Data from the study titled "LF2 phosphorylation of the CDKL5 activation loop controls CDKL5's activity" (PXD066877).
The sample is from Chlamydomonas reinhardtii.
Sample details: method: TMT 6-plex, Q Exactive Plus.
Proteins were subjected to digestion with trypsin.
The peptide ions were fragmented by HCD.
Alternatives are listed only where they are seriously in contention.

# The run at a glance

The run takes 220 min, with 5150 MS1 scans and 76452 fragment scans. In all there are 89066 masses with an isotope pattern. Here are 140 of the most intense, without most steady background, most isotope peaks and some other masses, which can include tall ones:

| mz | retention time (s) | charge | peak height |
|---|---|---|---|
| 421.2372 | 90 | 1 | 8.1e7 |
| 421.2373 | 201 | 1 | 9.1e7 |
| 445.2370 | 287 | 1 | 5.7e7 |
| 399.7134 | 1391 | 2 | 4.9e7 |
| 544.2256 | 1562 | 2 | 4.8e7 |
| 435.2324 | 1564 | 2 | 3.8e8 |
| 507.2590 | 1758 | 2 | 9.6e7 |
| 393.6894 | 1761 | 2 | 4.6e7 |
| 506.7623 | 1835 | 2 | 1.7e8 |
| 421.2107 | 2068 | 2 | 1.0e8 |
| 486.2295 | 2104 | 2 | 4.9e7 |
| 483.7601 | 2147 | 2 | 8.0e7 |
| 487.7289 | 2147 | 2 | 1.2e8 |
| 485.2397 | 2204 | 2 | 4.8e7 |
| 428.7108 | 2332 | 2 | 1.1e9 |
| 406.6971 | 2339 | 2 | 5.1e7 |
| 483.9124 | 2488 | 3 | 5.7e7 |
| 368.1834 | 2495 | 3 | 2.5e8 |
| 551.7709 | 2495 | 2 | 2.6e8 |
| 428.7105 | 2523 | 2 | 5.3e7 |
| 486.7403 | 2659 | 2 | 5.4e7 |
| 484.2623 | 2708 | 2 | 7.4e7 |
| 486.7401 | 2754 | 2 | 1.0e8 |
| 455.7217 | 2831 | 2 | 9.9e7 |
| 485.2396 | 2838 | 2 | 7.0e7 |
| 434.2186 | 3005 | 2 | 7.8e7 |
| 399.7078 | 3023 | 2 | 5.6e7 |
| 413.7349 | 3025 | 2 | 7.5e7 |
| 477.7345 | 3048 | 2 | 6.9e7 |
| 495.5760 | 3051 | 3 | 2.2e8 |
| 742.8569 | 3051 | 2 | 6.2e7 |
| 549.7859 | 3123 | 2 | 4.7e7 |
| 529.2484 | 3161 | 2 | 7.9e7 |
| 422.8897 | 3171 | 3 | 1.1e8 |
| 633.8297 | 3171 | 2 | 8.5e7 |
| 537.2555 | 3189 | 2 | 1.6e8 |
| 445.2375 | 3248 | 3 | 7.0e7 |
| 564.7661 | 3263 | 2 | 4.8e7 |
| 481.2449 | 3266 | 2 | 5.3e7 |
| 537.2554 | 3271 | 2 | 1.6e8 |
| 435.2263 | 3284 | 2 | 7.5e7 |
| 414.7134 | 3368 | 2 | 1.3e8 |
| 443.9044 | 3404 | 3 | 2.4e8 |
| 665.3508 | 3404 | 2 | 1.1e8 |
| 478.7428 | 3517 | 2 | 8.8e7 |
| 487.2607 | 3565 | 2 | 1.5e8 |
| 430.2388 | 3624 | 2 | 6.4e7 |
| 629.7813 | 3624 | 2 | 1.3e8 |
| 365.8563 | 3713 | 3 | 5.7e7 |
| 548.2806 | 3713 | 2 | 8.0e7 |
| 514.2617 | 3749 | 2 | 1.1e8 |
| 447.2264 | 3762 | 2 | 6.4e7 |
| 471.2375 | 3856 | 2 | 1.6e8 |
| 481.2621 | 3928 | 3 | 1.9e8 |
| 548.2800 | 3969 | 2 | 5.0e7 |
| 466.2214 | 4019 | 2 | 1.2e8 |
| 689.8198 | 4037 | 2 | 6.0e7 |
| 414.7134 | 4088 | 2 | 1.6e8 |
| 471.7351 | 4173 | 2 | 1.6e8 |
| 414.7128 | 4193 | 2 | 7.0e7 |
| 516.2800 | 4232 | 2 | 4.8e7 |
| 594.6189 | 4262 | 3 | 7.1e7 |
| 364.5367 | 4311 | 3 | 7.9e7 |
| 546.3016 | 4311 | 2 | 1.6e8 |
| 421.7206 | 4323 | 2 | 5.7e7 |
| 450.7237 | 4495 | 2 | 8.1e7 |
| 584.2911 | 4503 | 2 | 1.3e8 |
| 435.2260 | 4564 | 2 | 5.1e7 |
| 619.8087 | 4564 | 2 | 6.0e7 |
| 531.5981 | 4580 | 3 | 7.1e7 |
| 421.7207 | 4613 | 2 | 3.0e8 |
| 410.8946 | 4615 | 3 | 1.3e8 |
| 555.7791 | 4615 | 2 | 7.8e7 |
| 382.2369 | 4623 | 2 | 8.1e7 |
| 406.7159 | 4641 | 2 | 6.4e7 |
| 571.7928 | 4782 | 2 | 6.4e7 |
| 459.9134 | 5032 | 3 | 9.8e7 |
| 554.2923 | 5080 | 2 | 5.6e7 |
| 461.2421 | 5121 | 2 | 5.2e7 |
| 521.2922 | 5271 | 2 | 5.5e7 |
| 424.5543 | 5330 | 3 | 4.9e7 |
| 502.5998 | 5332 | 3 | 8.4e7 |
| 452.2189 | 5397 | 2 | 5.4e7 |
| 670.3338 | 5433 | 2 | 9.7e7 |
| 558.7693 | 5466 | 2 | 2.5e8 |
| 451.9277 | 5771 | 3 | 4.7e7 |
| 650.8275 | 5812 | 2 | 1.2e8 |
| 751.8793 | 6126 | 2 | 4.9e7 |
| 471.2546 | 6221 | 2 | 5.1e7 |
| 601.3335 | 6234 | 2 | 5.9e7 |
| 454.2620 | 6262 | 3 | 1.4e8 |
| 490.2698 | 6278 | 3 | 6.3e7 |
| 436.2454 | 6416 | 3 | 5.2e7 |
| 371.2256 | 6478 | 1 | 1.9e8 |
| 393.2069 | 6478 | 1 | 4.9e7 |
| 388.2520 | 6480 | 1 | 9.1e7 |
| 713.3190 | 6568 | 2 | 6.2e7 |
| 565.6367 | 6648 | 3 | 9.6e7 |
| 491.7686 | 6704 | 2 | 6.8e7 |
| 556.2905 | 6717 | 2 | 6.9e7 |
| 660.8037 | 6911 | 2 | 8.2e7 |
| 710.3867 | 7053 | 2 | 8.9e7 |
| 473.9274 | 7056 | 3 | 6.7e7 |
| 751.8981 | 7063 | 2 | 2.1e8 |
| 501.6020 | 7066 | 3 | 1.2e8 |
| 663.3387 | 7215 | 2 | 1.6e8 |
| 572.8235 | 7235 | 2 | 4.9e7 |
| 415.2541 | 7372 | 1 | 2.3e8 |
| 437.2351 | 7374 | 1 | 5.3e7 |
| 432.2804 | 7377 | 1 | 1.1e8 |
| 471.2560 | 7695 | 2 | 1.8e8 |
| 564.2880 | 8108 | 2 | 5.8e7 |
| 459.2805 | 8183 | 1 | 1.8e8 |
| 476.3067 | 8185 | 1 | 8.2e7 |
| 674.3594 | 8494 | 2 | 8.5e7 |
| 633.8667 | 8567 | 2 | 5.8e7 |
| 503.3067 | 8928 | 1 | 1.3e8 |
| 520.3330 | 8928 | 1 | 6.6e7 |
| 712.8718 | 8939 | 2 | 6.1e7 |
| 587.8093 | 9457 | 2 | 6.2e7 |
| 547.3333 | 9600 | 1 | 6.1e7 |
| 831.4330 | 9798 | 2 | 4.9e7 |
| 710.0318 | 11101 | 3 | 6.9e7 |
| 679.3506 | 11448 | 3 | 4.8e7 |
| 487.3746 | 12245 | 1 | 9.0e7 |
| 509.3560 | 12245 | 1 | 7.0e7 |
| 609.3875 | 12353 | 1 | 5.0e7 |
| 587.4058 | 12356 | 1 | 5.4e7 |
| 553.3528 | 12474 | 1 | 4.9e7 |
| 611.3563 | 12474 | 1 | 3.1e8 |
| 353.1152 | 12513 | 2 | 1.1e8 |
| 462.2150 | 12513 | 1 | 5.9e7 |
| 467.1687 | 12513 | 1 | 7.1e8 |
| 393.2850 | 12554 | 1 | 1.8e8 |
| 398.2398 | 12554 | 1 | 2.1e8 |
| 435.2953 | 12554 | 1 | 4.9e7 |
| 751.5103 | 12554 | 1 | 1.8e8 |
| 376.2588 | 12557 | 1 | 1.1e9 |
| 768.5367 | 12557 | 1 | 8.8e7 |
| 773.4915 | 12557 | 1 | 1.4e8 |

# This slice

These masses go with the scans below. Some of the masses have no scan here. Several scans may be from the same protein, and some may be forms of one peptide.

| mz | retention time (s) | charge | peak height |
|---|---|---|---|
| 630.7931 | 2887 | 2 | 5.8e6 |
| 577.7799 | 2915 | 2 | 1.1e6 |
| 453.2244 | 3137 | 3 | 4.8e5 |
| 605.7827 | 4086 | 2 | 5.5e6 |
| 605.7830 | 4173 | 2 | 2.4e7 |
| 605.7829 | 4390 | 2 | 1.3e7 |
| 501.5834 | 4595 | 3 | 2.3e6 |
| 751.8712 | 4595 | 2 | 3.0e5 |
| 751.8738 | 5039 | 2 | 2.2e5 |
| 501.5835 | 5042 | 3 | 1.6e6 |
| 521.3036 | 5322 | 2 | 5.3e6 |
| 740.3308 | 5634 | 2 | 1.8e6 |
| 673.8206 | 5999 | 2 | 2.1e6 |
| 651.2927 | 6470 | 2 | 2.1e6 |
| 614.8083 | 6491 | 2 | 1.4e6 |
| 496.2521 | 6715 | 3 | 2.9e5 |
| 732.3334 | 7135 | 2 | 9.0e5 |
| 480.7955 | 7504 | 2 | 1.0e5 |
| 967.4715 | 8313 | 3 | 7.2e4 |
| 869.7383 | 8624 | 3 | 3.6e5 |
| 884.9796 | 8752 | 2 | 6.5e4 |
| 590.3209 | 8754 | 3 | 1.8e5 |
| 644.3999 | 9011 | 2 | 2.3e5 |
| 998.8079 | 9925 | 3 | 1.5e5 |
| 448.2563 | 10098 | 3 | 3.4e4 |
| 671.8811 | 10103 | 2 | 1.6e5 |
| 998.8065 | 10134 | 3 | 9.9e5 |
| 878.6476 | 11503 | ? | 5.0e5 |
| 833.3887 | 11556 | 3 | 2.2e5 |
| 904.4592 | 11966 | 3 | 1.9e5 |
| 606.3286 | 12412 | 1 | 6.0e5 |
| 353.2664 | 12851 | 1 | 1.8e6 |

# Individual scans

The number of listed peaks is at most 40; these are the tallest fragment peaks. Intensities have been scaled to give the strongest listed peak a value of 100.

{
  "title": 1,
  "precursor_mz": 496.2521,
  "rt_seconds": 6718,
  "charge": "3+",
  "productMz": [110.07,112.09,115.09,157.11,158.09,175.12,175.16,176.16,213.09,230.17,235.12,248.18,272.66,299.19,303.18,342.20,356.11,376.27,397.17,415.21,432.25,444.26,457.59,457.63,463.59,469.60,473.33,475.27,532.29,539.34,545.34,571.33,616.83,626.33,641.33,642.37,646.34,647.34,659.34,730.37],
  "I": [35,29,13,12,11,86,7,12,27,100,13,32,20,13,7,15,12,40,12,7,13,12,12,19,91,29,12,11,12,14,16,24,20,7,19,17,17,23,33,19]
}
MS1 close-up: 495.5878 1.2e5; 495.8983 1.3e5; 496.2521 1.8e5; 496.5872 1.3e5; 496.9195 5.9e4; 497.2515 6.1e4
Best hit: (tmt)-AMSAS(ph)AAGSLRR
P(correct): 0.65
Runners-up: (tmt)-AMS(ph)ASAAGSLRR - 0.25
Source protein: Uncharacterized protein (CHLRE_17g732150v5, A8JFD9)
Identified fragments, taking the likeliest candidate:
ion	m/z
imm(R-NH3)	112.09
y1-H2O	157.11
y1-NH3	158.09
y1	175.12
whole tag	230.17
b2	432.25
prec-H3PO4³⁺	463.59
y5-NH3	571.33
y6-NH3	642.37
b5-H3PO4	659.34
b6-H3PO4	730.37

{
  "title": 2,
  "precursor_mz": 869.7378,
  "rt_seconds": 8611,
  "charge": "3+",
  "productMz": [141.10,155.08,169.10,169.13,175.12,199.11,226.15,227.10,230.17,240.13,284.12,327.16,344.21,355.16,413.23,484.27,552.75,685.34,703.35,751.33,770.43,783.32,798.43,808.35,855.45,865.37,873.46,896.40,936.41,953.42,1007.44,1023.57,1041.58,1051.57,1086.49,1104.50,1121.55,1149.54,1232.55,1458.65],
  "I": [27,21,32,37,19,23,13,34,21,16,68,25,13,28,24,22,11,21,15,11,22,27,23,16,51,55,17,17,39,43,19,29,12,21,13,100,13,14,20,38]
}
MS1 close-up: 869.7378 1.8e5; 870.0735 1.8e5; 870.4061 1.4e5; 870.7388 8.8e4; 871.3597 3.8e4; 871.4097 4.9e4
Best hit: (tmt)-NS(ph)ASGGLGPVPEGAPAAGGSGGGGSSSR
P(correct): 0.85
Runners-up: (tmt)-NSAS(ph)GGLGPVPEGAPAAGGSGGGGSSSR - 0.15
Source protein: Flagellar associated protein (CHLRE_09g411250v5, A0A2K3DFL3)
Identified fragments, taking the likeliest candidate:
ion	m/z
internal AP-CO	141.10
internal GP	155.08
internal AP	169.10
y1	175.12
internal PE-CO	199.11
internal PE	227.10
whole tag	230.17
internal APA	240.13
internal PEG	284.12
b1	344.21
internal PEGA	355.16
b2-H3PO4	413.23
b3-H3PO4	484.27
y14²⁺	552.75
b6-H3PO4	685.34
y9	751.33
b6	783.32
b7-H3PO4	798.43
y10	808.35
b8-H3PO4	855.45
y11	865.37
b7	896.40
y12	936.41
b8	953.42
y13	1007.44
b10-H3PO4	1051.57
y14-H2O	1086.49
y14	1104.50
a10	1121.55
b10	1149.54
y16	1232.55
y18	1458.65

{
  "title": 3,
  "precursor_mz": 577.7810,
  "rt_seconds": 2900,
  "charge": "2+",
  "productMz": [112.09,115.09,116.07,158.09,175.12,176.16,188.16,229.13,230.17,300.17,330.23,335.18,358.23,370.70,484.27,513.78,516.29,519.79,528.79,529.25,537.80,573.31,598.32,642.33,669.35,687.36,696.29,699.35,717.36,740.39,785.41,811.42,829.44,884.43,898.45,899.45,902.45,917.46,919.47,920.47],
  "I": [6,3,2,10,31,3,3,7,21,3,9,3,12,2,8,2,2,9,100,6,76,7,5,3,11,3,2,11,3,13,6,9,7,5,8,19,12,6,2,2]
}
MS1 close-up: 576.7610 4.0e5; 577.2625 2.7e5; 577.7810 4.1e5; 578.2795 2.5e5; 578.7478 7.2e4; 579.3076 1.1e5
Best hit: (tmt)-QGS(ph)GGAAAAR
P(correct): 0.99
Source protein: microtubule-severing ATPase (CHLRE_16g650151v5, A0A2K3CST1)
Identified fragments:
ion	m/z
imm(R-NH3)	112.09
y1-NH3	158.09
y1	175.12
y2-NH3	229.13
whole tag	230.17
y3-NH3	300.17
a1	330.23
b1	358.23
b3-H3PO4	484.27
y6	516.29
prec-H3PO4²⁺	528.79
y7	573.31
b5-H3PO4	598.32
y8-H3PO4	642.33
b6-H3PO4	669.35
b5	696.29
y9-H3PO4	699.35
b7-H3PO4	740.39
b8-H3PO4	811.42

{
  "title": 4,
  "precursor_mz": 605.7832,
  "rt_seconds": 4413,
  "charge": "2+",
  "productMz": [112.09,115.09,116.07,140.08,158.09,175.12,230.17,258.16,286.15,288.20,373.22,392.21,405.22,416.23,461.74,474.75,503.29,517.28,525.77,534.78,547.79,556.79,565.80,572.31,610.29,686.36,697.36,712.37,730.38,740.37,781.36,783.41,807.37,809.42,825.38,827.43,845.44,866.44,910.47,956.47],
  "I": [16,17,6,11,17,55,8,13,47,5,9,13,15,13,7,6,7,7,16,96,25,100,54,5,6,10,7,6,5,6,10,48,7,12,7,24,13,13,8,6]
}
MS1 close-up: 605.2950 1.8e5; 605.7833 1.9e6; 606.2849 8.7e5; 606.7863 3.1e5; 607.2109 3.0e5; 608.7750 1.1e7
Best hit: (ac)-SRPGTS(ph)QSLR
P(correct): 0.80
Runners-up: (ac)-SRPGT(ph)SQSLR - 0.05; (ac)-SRPGTSQS(ph)LR - 0.05
Source protein: Uncharacterized protein (CHLRE_17g732150v5, A8JFD9)
Identified fragments, taking the likeliest candidate:
ion	m/z
imm(R-NH3)	112.09
y1-NH3	158.09
y1	175.12
a2	258.16
b2	286.15
y2	288.20
y4	503.29
prec-H3PO4²⁺	556.79
y5-H3PO4	572.31
b6-H3PO4	610.29
y7-H3PO4	730.38
b8-H3PO4	825.38
y8-H3PO4	827.43

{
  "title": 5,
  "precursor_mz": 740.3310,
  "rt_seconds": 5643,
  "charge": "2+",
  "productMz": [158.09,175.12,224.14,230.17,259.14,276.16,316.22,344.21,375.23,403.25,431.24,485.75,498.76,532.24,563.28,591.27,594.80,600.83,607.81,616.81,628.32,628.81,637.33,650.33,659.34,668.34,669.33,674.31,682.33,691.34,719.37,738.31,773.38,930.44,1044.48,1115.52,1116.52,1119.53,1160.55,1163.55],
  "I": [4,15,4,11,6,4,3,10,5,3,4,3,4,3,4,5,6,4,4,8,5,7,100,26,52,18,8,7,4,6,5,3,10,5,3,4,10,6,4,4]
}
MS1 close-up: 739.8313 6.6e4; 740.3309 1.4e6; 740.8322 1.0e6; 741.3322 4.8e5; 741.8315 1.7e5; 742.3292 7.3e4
Best hit: (tmt)-NSC(cam)M(ox)VTS(ph)VTR
P(correct): 0.50
Runners-up: (tmt)-NSC(cam)M(ox)VT(ph)SVTR - 0.45
Source protein: Uncharacterized protein (CHLRE_12g485000v5, A8JHR6)
Identified fragments, taking the likeliest candidate:
ion	m/z
y1-NH3	158.09
y1	175.12
whole tag	230.17
y2-NH3	259.14
y2	276.16
a1	316.22
b1	344.21
y3	375.23
a2	403.25
b2	431.24
a3	563.28
b3	591.27
b4-CH4SO	674.31
prec-H3PO4²⁺	691.34
b4	738.31
b5-CH4SO	773.38

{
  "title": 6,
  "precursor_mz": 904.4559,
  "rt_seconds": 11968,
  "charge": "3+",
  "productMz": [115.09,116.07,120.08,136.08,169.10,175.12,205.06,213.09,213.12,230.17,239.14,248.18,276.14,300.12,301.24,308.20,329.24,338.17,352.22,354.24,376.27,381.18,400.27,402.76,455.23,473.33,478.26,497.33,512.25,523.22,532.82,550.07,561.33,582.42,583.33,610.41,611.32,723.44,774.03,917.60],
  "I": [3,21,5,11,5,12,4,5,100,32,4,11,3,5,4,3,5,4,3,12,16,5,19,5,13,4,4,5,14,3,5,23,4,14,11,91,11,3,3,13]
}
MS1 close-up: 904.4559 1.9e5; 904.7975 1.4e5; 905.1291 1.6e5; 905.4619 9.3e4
Best hit: (tmt)-VAPLPPLM(ox)GVLSAPAPDSSTAGGS(ph)PP
P(correct): 0.35
Runners-up: (tmt)-VAPLPPLM(ox)GVLSAPAPDS(ph)STAGGSPP - 0.15; (tmt)-VAPLPPLM(ox)GVLSAPAPDSS(ph)TAGGSPP - 0.15; (tmt)-VAPLPPLM(ox)GVLS(ph)APAPDSSTAGGSPP - 0.10
Source protein: PNPLA domain-containing protein (CHLRE_03g175100v5, A0A2K3DXB5), if the peptide is right
Identified fragments, taking the likeliest candidate:
ion	m/z
y1	116.07
internal AP	169.10
internal M(ox)G	205.06
internal PD	213.09
y2	213.12
whole tag	230.17
internal PDS	300.12
a1	301.24
internal PLP	308.20
b1	329.24
internal PAPD	381.18
b2	400.27
internal PPLM(ox)	455.23
b3	497.33
internal PPLM(ox)G	512.25
a4	582.42
b4	610.41
internal PPLM(ox)GV	611.32
b7	917.60

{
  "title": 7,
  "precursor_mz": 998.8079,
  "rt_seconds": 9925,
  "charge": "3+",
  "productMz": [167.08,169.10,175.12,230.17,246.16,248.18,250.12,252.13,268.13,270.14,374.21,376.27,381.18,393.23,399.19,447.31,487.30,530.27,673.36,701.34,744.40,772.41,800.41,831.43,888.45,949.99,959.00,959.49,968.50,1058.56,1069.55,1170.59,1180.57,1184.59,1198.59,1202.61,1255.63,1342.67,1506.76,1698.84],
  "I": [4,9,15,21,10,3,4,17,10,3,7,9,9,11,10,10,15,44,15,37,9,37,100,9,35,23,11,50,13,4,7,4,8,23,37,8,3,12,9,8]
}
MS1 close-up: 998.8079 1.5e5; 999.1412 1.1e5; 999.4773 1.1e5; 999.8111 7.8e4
Best hit: (tmt)-AGGN(deam)GGGVPAT(ph)EPSTASAGSVAGSAGELQAR
P(correct): 0.90
Source protein: Cilia- and flagella-associated protein 70 (CFAP70, A8ITV9)
Identified fragments:
ion	m/z
internal PA	169.10
y1	175.12
whole tag	230.17
y2	246.16
y3	374.21
y4	487.30
b4	530.27
y6	673.36
b7	701.34
y7	744.40
a8	772.41
b8	800.41
y8	831.43
y9	888.45
y10	959.49
b10	968.50
y11	1058.56
b12-H3PO4	1180.57
y13-H2O	1184.59
y13	1202.61
y14-H2O	1255.63
y15-H2O	1342.67
y19-H2O	1698.84

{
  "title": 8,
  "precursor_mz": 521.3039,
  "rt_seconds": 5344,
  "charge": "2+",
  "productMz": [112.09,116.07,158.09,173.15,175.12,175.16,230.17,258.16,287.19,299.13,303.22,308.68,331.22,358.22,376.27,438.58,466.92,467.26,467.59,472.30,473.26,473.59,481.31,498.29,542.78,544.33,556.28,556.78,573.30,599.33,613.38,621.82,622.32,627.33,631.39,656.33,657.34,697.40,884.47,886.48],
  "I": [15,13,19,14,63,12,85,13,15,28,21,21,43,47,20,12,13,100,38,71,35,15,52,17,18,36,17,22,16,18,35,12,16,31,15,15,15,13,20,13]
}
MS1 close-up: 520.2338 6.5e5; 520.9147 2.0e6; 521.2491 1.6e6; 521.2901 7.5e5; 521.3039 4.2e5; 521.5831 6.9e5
Best hit: (tmt)-DATPPRR
P(correct): 0.40
Source protein: PH domain-containing protein (CHLRE_12g525450v5, A0A2K3D4E0), if the peptide is right
Identified fragments:
ion	m/z
imm(R-NH3)	112.09
y1-NH3	158.09
y1	175.12
whole tag	230.17
y2	331.22
y6	697.40

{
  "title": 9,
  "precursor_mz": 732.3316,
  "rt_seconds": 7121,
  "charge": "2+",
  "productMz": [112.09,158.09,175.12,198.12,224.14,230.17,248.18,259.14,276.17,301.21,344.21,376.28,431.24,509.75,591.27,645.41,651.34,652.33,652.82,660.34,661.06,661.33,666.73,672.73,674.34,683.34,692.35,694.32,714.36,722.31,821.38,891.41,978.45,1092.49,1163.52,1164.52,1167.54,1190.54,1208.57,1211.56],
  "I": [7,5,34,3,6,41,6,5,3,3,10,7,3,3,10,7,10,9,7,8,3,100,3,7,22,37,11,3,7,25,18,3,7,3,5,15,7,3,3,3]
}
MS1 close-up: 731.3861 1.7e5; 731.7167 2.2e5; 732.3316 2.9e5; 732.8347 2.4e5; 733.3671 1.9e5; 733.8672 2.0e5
Best hit: (tmt)-NSC(cam)MVTS(ph)VTR
P(correct): 0.65
Runners-up: (tmt)-NSC(cam)MVT(ph)SVTR - 0.35
Source protein: Uncharacterized protein (CHLRE_12g485000v5, A8JHR6)
Identified fragments, taking the likeliest candidate:
ion	m/z
imm(R-NH3)	112.09
y1-NH3	158.09
y1	175.12
whole tag	230.17
y2-NH3	259.14
y2	276.17
b1	344.21
b2	431.24
b3	591.27
prec-H3PO4²⁺	683.34
a4	694.32
b4	722.31
b5	821.38

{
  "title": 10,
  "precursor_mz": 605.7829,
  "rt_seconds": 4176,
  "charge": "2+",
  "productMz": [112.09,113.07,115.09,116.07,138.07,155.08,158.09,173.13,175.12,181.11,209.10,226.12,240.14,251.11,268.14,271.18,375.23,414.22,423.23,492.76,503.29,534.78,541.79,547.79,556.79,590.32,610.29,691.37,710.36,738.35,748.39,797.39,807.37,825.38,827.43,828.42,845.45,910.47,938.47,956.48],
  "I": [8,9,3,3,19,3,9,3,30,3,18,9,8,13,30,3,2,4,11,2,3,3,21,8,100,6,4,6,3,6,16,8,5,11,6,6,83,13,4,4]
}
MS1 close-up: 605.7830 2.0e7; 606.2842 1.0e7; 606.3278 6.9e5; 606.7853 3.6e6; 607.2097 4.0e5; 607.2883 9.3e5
Best hit: (ac)-S(ph)RPGTSQSLR
P(correct): 0.99
Source protein: Uncharacterized protein (CHLRE_17g732150v5, A8JFD9)
Identified fragments:
ion	m/z
imm(R-NH3)	112.09
internal PG	155.08
y1-NH3	158.09
y1	175.12
b2-H3PO4	268.14
y2-NH3	271.18
y3	375.23
y8-H2O²⁺	414.22
y8²⁺	423.23
y9-NH3²⁺	492.76
y4	503.29
prec-H3PO4²⁺	556.79
y5	590.32
b6-H3PO4	610.29
y6	691.37
b7-H3PO4	738.35
y7	748.39
b8-H3PO4	825.38
y8-H2O	827.43
y8-NH3	828.42
y8	845.45
b9-H3PO4	938.47

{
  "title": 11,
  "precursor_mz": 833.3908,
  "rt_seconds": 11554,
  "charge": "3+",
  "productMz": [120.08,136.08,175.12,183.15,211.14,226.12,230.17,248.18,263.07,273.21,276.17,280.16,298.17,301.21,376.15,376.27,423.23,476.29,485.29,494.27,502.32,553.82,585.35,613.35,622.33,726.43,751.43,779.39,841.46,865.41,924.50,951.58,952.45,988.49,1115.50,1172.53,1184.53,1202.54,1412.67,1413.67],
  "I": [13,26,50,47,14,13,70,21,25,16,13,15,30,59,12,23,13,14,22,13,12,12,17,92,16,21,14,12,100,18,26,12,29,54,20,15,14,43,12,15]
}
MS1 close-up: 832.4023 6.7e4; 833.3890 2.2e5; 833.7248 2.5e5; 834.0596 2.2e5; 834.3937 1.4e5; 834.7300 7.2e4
Best hit: (tmt)-APSQLDM(ox)PLSYSSSS(ph)QAFTR
P(correct): 0.45
Runners-up: (tmt)-APSQLDM(ox)PLSYSSS(ph)SQAFTR - 0.30; (tmt)-APSQLDM(ox)PLSYSS(ph)SSQAFTR - 0.20
Source protein: Uncharacterized protein (CHLRE_12g485000v5, A8JHR6)
Identified fragments, taking the likeliest candidate:
ion	m/z
imm(F)	120.08
imm(Y)	136.08
y1	175.12
internal PL-CO	183.15
internal PL	211.14
whole tag	230.17
internal DM(ox)	263.07
a1	273.21
y2	276.17
internal PLS-H2O	280.16
internal PLS	298.17
b1	301.21
internal LDM(ox)	376.15
y3	423.23
b3	485.29
y4	494.27
a4	585.35
b4	613.35
y5	622.33
b5	726.43
b6	841.46
y8-H3PO4	865.41
b7-CH4SO	924.50
y9-H3PO4	952.45
b7	988.49
y10-H3PO4	1115.50
y11-H3PO4	1202.54
y13-H3PO4	1412.67
y13-H3PO4+i	1413.67

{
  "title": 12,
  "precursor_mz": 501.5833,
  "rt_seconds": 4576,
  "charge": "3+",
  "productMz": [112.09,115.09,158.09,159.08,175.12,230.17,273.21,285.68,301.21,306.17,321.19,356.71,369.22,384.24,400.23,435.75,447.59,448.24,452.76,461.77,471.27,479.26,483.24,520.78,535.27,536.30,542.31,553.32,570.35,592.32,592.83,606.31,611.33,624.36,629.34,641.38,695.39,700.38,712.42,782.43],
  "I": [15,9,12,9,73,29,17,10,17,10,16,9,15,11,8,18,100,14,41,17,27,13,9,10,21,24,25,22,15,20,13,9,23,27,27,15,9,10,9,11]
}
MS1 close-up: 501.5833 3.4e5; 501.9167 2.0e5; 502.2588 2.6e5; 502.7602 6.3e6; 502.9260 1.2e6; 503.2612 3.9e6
Best hit: (tmt)-AM(ox)SASAAGS(ph)LRR
P(correct): 0.99
Source protein: Uncharacterized protein (CHLRE_17g732150v5, A8JFD9)
Identified fragments:
ion	m/z
imm(R-NH3)	112.09
y1-NH3	158.09
y1	175.12
whole tag	230.17
a1	273.21
y5-H3PO4²⁺	285.68
b1	301.21
y6-H3PO4²⁺	321.19
y7-H3PO4²⁺	356.71
b2-CH4SO	384.24
y8-H3PO4²⁺	400.23
y9-H3PO4²⁺	435.75
b2	448.24
b3-CH4SO	471.27
y10-H3PO4²⁺	479.26
b3	535.27
b4-CH4SO	542.31
y5-H3PO4	570.35
b4	606.31
b5-CH4SO	629.34
y6-H3PO4	641.38
b6-CH4SO	700.38
y7-H3PO4	712.42

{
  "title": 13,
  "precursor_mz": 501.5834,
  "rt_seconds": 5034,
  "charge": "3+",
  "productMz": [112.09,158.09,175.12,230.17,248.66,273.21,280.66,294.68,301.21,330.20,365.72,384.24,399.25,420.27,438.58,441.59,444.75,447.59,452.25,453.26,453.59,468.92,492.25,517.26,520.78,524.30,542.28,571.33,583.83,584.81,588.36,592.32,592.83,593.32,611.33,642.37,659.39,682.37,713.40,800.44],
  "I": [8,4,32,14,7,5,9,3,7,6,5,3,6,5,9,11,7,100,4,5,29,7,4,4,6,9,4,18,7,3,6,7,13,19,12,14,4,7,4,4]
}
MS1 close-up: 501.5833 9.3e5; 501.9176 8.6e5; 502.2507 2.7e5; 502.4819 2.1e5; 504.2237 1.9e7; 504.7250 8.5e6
Best hit: (tmt)-AM(ox)S(ph)ASAAGSLRR
P(correct): 0.98
Source protein: Uncharacterized protein (CHLRE_17g732150v5, A8JFD9)
Identified fragments:
ion	m/z
imm(R-NH3)	112.09
y1-NH3	158.09
y1	175.12
whole tag	230.17
a1	273.21
y5²⁺	294.68
b1	301.21
y6²⁺	330.20
y7²⁺	365.72
b2-CH4SO	384.24
y9²⁺	444.75
prec-H3PO4³⁺	468.92
b3-H3PO4	517.26
y5-NH3	571.33
y5	588.36
y6-NH3	642.37
y6	659.39
y7-NH3	713.40
y8-NH3	800.44

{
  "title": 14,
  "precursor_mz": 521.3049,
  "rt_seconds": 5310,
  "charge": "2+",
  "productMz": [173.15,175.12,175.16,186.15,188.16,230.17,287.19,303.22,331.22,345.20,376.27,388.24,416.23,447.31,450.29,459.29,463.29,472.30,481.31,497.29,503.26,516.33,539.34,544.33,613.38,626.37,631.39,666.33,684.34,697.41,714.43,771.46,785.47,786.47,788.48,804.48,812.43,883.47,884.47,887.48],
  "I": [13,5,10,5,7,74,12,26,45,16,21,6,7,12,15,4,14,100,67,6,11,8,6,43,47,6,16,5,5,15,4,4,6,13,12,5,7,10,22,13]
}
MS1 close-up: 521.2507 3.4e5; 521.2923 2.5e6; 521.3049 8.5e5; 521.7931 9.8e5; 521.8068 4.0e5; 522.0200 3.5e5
Best hit: (tmt)-DATPPRR
P(correct): 0.45
Source protein: PH domain-containing protein (CHLRE_12g525450v5, A0A2K3D4E0), if the peptide is right
Identified fragments:
ion	m/z
y1	175.12
whole tag	230.17
y2	331.22
b1	345.20
a2	388.24
b2	416.23
y5	626.37
y6	697.41

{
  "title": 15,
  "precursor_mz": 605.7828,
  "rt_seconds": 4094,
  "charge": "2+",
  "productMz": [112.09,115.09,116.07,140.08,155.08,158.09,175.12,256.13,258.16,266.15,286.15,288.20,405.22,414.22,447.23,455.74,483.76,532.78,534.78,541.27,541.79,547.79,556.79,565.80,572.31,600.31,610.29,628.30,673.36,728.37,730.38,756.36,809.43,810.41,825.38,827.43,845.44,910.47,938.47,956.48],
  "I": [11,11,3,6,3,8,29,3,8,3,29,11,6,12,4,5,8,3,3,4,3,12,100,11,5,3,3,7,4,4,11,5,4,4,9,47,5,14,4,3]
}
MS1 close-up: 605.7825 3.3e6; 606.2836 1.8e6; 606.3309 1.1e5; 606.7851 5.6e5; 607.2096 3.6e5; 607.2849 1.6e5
Best hit: (ac)-SRPGTSQS(ph)LR
P(correct): 0.98
Source protein: Uncharacterized protein (CHLRE_17g732150v5, A8JFD9)
Identified fragments:
ion	m/z
imm(R-NH3)	112.09
internal PG	155.08
y1-NH3	158.09
y1	175.12
internal PGT	256.13
a2	258.16
b2	286.15
y2	288.20
y8-H3PO4²⁺	414.22
b5	541.27
prec-H3PO4²⁺	556.79
y5-H3PO4	572.31
a6	600.31
b6-H2O	610.29
b6	628.30
y6-H3PO4	673.36
a7	728.37
y7-H3PO4	730.38
b7	756.36
b8-H3PO4	825.38
y8-H3PO4	827.43
b9-H3PO4	938.47

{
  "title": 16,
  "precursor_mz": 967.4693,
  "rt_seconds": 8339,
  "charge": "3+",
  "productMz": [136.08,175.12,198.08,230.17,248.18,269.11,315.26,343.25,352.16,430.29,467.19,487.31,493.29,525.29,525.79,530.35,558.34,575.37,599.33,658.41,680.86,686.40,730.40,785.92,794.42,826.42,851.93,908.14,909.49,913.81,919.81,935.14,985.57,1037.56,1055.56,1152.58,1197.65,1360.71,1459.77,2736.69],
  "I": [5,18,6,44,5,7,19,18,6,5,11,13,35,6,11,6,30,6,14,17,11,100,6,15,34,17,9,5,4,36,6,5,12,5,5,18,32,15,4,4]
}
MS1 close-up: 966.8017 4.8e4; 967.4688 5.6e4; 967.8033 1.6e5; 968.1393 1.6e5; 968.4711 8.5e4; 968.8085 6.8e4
Best hit: no peptide assigned

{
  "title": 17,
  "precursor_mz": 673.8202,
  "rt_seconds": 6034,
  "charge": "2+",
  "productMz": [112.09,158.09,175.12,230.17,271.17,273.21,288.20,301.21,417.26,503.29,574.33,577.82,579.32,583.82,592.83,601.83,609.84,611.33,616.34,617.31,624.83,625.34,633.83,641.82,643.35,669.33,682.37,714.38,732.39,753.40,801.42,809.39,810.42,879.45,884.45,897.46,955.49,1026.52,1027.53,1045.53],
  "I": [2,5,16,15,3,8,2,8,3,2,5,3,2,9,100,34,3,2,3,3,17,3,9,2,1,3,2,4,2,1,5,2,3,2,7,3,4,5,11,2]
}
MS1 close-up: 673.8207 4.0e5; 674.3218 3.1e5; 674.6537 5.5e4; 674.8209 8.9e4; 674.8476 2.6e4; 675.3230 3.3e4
Against scan 13, the neutral mass is about 156.10 Da lighter. Shared peaks include scan 13's b1 and y1. Shifted by that mass: that scan's y6 to 503.29 (y5 here).
Best hit: (tmt)-AM(ox)S(ph)ASAAGSLR
P(correct): 0.55
Runners-up: (tmt)-AM(ox)SAS(ph)AAGSLR - 0.45
Source protein: Uncharacterized protein (CHLRE_17g732150v5, A8JFD9)
Identified fragments, taking the likeliest candidate:
ion	m/z
imm(R-NH3)	112.09
y1-NH3	158.09
y1	175.12
whole tag	230.17
y2-NH3	271.17
a1	273.21
y2	288.20
b1	301.21
y5	503.29
y6	574.33
prec-H3PO4²⁺	624.83
prec-CH4SO²⁺	641.82
y7-H2O	643.35
y8-H2O	714.38
y8	732.39
y9-H3PO4	801.42

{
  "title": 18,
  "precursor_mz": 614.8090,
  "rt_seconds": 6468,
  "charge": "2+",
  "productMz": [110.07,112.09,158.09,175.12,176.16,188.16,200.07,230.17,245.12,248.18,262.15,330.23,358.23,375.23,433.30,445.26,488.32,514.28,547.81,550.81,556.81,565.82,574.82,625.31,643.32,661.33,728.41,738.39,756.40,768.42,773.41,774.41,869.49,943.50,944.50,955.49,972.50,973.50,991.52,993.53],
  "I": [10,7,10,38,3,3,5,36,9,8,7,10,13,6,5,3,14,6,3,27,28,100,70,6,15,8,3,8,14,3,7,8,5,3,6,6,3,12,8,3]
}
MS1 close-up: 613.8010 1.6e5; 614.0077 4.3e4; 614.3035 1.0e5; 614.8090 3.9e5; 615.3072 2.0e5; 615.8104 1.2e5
Best hit: (tmt)-QSS(ph)EIISR
P(correct): 0.95
Source protein: Calx-beta domain-containing protein (CHLRE_11g479600v5, A0A2K3D8M1)
Identified fragments:
ion	m/z
imm(R-NH3)	112.09
y1-NH3	158.09
y1	175.12
whole tag	230.17
y2-NH3	245.12
y2	262.15
a1	330.23
b1	358.23
y3	375.23
b2	445.26
y4	488.32
b3-H3PO4	514.28
prec-H3PO4²⁺	565.82
b4-H3PO4	643.32
b5-H3PO4	756.40
y7-H3PO4	773.41
b6-H3PO4	869.49

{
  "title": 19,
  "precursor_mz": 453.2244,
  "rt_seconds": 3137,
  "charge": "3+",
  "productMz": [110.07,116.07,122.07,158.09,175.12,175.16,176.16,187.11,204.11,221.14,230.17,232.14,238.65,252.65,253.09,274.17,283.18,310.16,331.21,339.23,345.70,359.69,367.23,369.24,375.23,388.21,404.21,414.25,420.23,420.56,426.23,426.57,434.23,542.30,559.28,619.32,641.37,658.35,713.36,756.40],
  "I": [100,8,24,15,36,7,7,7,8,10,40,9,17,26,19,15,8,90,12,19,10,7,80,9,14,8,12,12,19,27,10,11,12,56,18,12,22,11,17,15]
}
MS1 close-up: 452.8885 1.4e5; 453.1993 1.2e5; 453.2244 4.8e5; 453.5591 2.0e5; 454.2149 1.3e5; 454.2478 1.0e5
Best hit: (tmt)-HHDVGAT(ph)VGR
P(correct): 0.99
Source protein: Uncharacterized protein (CHLRE_12g485000v5, A8JHR6)
Identified fragments:
ion	m/z
imm(H)	110.07
y1-NH3	158.09
y1	175.12
whole tag	230.17
y2	232.14
b2²⁺	252.65
internal HD	253.09
b3²⁺	310.16
y3	331.21
a1	339.23
b4²⁺	359.69
b1	367.23
b5²⁺	388.21
y4-H3PO4	414.25
prec-H3PO4³⁺	420.56
y6-H3PO4	542.30
b3	619.32
y7-H3PO4	641.37
y8-H3PO4	756.40

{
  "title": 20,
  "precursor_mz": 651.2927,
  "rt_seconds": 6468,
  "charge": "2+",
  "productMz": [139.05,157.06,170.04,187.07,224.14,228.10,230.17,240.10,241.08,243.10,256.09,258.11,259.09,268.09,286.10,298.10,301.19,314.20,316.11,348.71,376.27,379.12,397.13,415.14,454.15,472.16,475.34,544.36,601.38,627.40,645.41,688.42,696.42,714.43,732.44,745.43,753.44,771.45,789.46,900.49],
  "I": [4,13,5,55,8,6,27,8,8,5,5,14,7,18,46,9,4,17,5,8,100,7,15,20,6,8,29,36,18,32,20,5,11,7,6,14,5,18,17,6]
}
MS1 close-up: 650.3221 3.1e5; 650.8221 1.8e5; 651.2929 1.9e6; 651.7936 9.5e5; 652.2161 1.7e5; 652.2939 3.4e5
Best hit: no confident match

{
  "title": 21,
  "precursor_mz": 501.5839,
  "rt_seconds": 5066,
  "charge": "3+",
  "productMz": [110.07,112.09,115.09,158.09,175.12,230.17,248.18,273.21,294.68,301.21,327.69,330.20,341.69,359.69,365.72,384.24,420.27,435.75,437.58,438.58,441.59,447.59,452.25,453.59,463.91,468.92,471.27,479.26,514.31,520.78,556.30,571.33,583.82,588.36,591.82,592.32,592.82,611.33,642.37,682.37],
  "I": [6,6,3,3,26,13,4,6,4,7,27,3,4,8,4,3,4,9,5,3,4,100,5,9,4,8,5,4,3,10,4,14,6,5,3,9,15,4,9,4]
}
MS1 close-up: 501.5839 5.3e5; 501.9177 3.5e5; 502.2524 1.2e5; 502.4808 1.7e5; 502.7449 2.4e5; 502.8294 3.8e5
The same precursor as scan 13. A modification may sit on another residue here, which would move the fragments between the two sites. The peaks in common include that scan's b1, y1, y5, y5²⁺, y6²⁺ and y7²⁺.
Best hit: (tmt)-AM(ox)SAS(ph)AAGSLRR
P(correct): 0.85
Runners-up: (tmt)-AM(ox)S(ph)ASAAGSLRR - 0.15
Source protein: Uncharacterized protein (CHLRE_17g732150v5, A8JFD9)
Identified fragments, taking the likeliest candidate:
ion	m/z
imm(R-NH3)	112.09
y1-NH3	158.09
y1	175.12
whole tag	230.17
a1	273.21
y5²⁺	294.68
b1	301.21
y6²⁺	330.20
y7²⁺	365.72
b2-CH4SO	384.24
y9-H3PO4²⁺	435.75
prec-H3PO4³⁺	468.92
b3-CH4SO	471.27
y10-H3PO4²⁺	479.26
y4-NH3	514.31
y5-NH3	571.33
y5	588.36
y6-NH3	642.37

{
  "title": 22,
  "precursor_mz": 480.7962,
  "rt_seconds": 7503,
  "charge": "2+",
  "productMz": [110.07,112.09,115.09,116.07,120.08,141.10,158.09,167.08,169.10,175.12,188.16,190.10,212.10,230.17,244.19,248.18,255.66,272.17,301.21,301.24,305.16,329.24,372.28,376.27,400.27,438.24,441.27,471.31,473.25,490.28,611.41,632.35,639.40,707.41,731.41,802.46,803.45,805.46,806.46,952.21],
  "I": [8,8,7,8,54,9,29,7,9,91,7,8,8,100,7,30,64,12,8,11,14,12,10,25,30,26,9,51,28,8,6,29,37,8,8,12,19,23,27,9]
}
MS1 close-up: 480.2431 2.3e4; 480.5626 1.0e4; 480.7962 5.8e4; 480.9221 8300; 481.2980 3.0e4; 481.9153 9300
Best hit: (tmt)-VAAPAFR
P(correct): 0.95
Source protein: Cilia- and flagella-associated protein 70 (CFAP70, A8ITV9)
Identified fragments:
ion	m/z
imm(R-NH3)	112.09
imm(F)	120.08
internal AP-CO	141.10
y1-NH3	158.09
internal AP	169.10
y1	175.12
whole tag	230.17
a1	301.24
y2-NH3	305.16
b1	329.24
a2	372.28
b2	400.27
b3	471.31
y4-NH3	473.25
y4	490.28
a5	611.41
y6	632.35
b5	639.40

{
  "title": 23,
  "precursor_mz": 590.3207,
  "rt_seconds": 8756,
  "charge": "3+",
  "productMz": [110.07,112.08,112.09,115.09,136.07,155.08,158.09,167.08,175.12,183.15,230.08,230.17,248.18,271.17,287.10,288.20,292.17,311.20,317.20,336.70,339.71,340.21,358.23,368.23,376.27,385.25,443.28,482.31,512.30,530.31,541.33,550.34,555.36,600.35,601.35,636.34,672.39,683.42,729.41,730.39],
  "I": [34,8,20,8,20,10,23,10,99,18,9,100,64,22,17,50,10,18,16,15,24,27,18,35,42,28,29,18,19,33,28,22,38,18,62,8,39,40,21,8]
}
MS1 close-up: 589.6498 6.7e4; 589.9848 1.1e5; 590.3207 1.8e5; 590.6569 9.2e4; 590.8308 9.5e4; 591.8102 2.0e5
Best hit: (tmt)-GGVSAAGGGDGAGAGLPLR
P(correct): 0.99
Source protein: Uncharacterized protein (CHLRE_12g485000v5, A8JHR6)
Identified fragments:
ion	m/z
imm(R-NH3)	112.09
y1-NH3	158.09
y1	175.12
internal GGD	230.08
whole tag	230.17
y2-NH3	271.17
internal GGGD	287.10
y2	288.20
y3-NH3	368.23
y3	385.25
b3	443.28
b4-H2O	512.30
b4	530.31
y5	555.36
b5	601.35
b6	672.39
y7	683.42
b7	729.41

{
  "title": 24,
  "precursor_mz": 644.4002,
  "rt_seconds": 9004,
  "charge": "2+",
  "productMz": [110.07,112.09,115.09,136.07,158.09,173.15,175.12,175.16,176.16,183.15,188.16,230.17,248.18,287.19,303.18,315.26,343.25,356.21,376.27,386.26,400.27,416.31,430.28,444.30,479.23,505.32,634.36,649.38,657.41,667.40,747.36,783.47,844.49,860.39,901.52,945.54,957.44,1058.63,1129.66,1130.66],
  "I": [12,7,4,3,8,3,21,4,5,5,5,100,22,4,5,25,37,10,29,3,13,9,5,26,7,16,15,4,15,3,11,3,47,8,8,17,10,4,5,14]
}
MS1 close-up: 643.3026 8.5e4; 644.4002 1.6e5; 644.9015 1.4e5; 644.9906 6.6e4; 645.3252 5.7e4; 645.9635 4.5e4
Best hit: (tmt)-LTPIEEK(tmt)
P(correct): 0.98
Source protein: Uncharacterized protein (CHLRE_12g485000v5, A8JHR6)
Identified fragments:
ion	m/z
whole tag	230.17
a1	315.26
b1	343.25
y1	376.27
a2	416.31
b2	444.30
y2	505.32
y3	634.36
b5	783.47
y5	844.49
y6	945.54

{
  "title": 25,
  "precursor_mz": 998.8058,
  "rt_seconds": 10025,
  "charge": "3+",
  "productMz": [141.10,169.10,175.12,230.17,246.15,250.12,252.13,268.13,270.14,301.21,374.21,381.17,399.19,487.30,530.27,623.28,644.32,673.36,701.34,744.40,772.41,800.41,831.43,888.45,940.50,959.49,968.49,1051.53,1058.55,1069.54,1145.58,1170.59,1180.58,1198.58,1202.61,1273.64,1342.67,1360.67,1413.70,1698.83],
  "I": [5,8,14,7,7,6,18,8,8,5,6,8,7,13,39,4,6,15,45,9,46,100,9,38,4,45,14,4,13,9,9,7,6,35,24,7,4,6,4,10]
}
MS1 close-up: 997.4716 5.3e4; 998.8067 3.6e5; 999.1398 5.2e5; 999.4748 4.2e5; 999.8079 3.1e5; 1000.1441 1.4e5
Same precursor as scan 7, but 2 min later. Recurring here: scan 7's y4, y6, y7, y8, y9, y10, y11 and y13.
Best hit: (tmt)-AGGN(deam)GGGVPAT(ph)EPSTASAGSVAGSAGELQAR
P(correct): 0.90
Source protein: Cilia- and flagella-associated protein 70 (CFAP70, A8ITV9)
Identified fragments:
ion	m/z
internal PA-CO	141.10
internal PA	169.10
y1	175.12
whole tag	230.17
y2	246.15
b1	301.21
y3	374.21
y4	487.30
b4	530.27
b6	644.32
y6	673.36
b7	701.34
y7	744.40
a8	772.41
b8	800.41
y8	831.43
y9	888.45
a10	940.50
y10	959.49
b10	968.49
b11-H3PO4	1051.53
y11	1058.55
y12	1145.58
b12-H3PO4	1180.58
y13	1202.61
y14	1273.64
y15-H2O	1342.67
y15	1360.67
y16-H2O	1413.70
y19-H2O	1698.83

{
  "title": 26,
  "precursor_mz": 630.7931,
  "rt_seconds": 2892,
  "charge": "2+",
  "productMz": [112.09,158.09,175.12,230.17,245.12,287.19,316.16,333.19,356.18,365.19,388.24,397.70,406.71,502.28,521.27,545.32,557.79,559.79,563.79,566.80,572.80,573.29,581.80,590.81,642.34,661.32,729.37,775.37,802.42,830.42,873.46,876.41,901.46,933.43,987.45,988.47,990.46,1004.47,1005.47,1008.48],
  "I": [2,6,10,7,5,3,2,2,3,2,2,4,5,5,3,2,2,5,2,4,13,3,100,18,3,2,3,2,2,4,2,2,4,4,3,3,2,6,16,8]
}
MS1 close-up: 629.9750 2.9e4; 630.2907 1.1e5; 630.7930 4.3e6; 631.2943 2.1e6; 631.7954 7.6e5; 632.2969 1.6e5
Best hit: (tmt)-GTNAS(ph)STASR
P(correct): 0.95
Source protein: Uncharacterized protein (CHLRE_17g732150v5, A8JFD9)
Identified fragments:
ion	m/z
imm(R-NH3)	112.09
y1-NH3	158.09
y1	175.12
whole tag	230.17
y2-NH3	245.12
b1	287.19
y3-NH3	316.16
y3	333.19
b2	388.24
b3	502.28
y5	521.27
prec-H3PO4²⁺	581.80
b5-H3PO4	642.34
y7-H3PO4	661.32
b6-H3PO4	729.37
y8-H3PO4	775.37
b7-H3PO4	830.42
y9-H3PO4	876.41
b8-H3PO4	901.46

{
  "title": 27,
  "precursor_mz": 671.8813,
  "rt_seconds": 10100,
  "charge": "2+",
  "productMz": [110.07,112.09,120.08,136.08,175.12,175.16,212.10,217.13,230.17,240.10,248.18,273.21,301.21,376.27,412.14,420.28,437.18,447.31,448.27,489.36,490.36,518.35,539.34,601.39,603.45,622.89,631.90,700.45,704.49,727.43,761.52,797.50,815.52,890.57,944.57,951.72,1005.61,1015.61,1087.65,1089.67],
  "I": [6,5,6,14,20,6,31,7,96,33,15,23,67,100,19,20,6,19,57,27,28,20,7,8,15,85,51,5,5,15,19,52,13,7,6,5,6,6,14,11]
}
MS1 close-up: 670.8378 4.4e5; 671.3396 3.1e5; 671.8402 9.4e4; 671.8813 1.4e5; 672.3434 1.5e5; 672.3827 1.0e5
Best hit: (tmt)-AFPVT(ph)AAK(tmt)
P(correct): 0.99
Source protein: Uncharacterized protein (CHLRE_12g485000v5, A8JHR6)
Identified fragments:
ion	m/z
imm(F)	120.08
whole tag	230.17
a1	273.21
b1	301.21
y1	376.27
a2	420.28
y2	447.31
b2	448.27
y3	518.35
y4-H3PO4	601.39
prec-H3PO4²⁺	622.89
y5-H3PO4	700.45
b5-H3PO4	727.43
y6-H3PO4	797.50
y7-H3PO4	944.57

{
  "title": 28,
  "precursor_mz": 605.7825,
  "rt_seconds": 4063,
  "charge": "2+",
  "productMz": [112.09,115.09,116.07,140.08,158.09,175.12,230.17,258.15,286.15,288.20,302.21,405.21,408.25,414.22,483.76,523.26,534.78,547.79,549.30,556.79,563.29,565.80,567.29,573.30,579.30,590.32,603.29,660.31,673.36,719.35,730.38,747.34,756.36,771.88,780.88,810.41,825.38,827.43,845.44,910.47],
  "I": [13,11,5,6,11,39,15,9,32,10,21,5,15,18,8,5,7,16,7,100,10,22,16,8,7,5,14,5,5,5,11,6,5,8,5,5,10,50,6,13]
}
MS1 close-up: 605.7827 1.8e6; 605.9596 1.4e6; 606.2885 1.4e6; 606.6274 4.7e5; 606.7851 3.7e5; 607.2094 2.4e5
The same precursor as scan 15. A modification may sit on another residue here, which would move the fragments between the two sites. Shared peaks include scan 15's b2, y1 and y2.
Best hit: (ac)-SRPGT(ph)SQSLR
P(correct): 0.80
Runners-up: (ac)-SRPGTSQS(ph)LR - 0.15
Source protein: Uncharacterized protein (CHLRE_17g732150v5, A8JFD9)
Identified fragments, taking the likeliest candidate:
ion	m/z
imm(R-NH3)	112.09
y1-NH3	158.09
y1	175.12
a2	258.15
b2	286.15
y2	288.20
y8-H3PO4²⁺	414.22
b5-H3PO4	523.26
prec-H3PO4²⁺	556.79
y5-NH3	573.30
y5	590.32
y6-H3PO4	673.36
y7-H3PO4	730.38
b8-H3PO4	825.38
y8-H3PO4	827.43

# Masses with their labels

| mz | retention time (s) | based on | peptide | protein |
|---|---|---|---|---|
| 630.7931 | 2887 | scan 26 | (tmt)-GTNAS(ph)STASR | Uncharacterized protein (A8JFD9) |
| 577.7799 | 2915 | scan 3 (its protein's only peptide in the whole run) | (tmt)-QGS(ph)GGAAAAR | microtubule-severing ATPase (A0A2K3CST1) (rests on one peptide) |
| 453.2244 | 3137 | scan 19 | (tmt)-HHDVGAT(ph)VGR | Uncharacterized protein (A8JHR6) |
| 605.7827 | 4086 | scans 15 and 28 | (ac)-SRPGTSQS(ph)LR | Uncharacterized protein (A8JFD9) |
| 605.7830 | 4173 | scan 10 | (ac)-S(ph)RPGTSQSLR | Uncharacterized protein (A8JFD9) |
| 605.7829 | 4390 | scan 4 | (ac)-SRPGTS(ph)QSLR (site uncertain) | Uncharacterized protein (A8JFD9) |
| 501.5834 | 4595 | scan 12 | (tmt)-AM(ox)SASAAGS(ph)LRR | Uncharacterized protein (A8JFD9) |
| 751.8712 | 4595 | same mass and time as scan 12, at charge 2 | (tmt)-AM(ox)SASAAGS(ph)LRR | Uncharacterized protein (A8JFD9) |
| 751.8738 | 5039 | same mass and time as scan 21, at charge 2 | (tmt)-AM(ox)SAS(ph)AAGSLRR (site uncertain) | Uncharacterized protein (A8JFD9) |
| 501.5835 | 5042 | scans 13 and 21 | (tmt)-AM(ox)S(ph)ASAAGSLRR | Uncharacterized protein (A8JFD9) |
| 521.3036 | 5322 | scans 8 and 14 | (tmt)-DATPPRR (only a guess) | PH domain-containing protein (A0A2K3D4E0), if the peptide is right |
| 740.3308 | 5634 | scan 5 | (tmt)-NSC(cam)M(ox)VTS(ph)VTR (site uncertain) | Uncharacterized protein (A8JHR6) |
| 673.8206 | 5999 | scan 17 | (tmt)-AM(ox)S(ph)ASAAGSLR (site uncertain) | Uncharacterized protein (A8JFD9) |
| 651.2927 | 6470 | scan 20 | unlabelled | - |
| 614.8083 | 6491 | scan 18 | (tmt)-QSS(ph)EIISR | Calx-beta domain-containing protein (A0A2K3D8M1) |
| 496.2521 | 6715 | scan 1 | (tmt)-AMSAS(ph)AAGSLRR (site uncertain) | Uncharacterized protein (A8JFD9) |
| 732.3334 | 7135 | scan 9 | (tmt)-NSC(cam)MVTS(ph)VTR (site uncertain) | Uncharacterized protein (A8JHR6) |
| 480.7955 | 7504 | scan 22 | (tmt)-VAAPAFR | CFAP70 |
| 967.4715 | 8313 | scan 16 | unlabelled | - |
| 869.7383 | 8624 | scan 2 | (tmt)-NS(ph)ASGGLGPVPEGAPAAGGSGGGGSSSR (site uncertain) | Flagellar associated protein (A0A2K3DFL3) |
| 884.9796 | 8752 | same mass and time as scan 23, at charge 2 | (tmt)-GGVSAAGGGDGAGAGLPLR | Uncharacterized protein (A8JHR6) |
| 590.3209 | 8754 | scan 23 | (tmt)-GGVSAAGGGDGAGAGLPLR | Uncharacterized protein (A8JHR6) |
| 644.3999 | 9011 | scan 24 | (tmt)-LTPIEEK(tmt) | Uncharacterized protein (A8JHR6) |
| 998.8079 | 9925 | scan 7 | (tmt)-AGGN(deam)GGGVPAT(ph)EPSTASAGSVAGSAGELQAR | CFAP70 |
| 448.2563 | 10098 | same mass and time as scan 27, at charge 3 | (tmt)-AFPVT(ph)AAK(tmt) | Uncharacterized protein (A8JHR6) |
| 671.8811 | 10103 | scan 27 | (tmt)-AFPVT(ph)AAK(tmt) | Uncharacterized protein (A8JHR6) |
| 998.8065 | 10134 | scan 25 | (tmt)-AGGN(deam)GGGVPAT(ph)EPSTASAGSVAGSAGELQAR | CFAP70 |
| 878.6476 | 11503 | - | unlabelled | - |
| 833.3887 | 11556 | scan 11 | (tmt)-APSQLDM(ox)PLSYSSSS(ph)QAFTR (site uncertain) | Uncharacterized protein (A8JHR6) |
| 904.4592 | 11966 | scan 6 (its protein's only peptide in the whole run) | (tmt)-VAPLPPLM(ox)GVLSAPAPDSSTAGGS(ph)PP (only a guess) | PNPLA domain-containing protein (A0A2K3DXB5), if the peptide is right (rests on one peptide) |
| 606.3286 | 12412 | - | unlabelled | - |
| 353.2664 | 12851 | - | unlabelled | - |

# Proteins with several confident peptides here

- Scans 1, 4, 10, 12, 13, 15, 17, 21, 26 and 28: 4 peptides of Uncharacterized protein (CHLRE_17g732150v5, A8JFD9). These scans cover residues 2-11, 43-54 and 72-81 of its 203 residues.
- Scans 5, 9, 11, 19, 23, 24 and 27: 6 peptides of Uncharacterized protein (CHLRE_12g485000v5, A8JHR6). These scans cover residues 63-69, 367-395 and 424-461 of its 471 residues.
- Scans 7, 22 and 25: 2 peptides of Cilia- and flagella-associated protein 70 (CFAP70, A8ITV9). These scans cover residues 257-263 and 718-748 of its 1104 residues.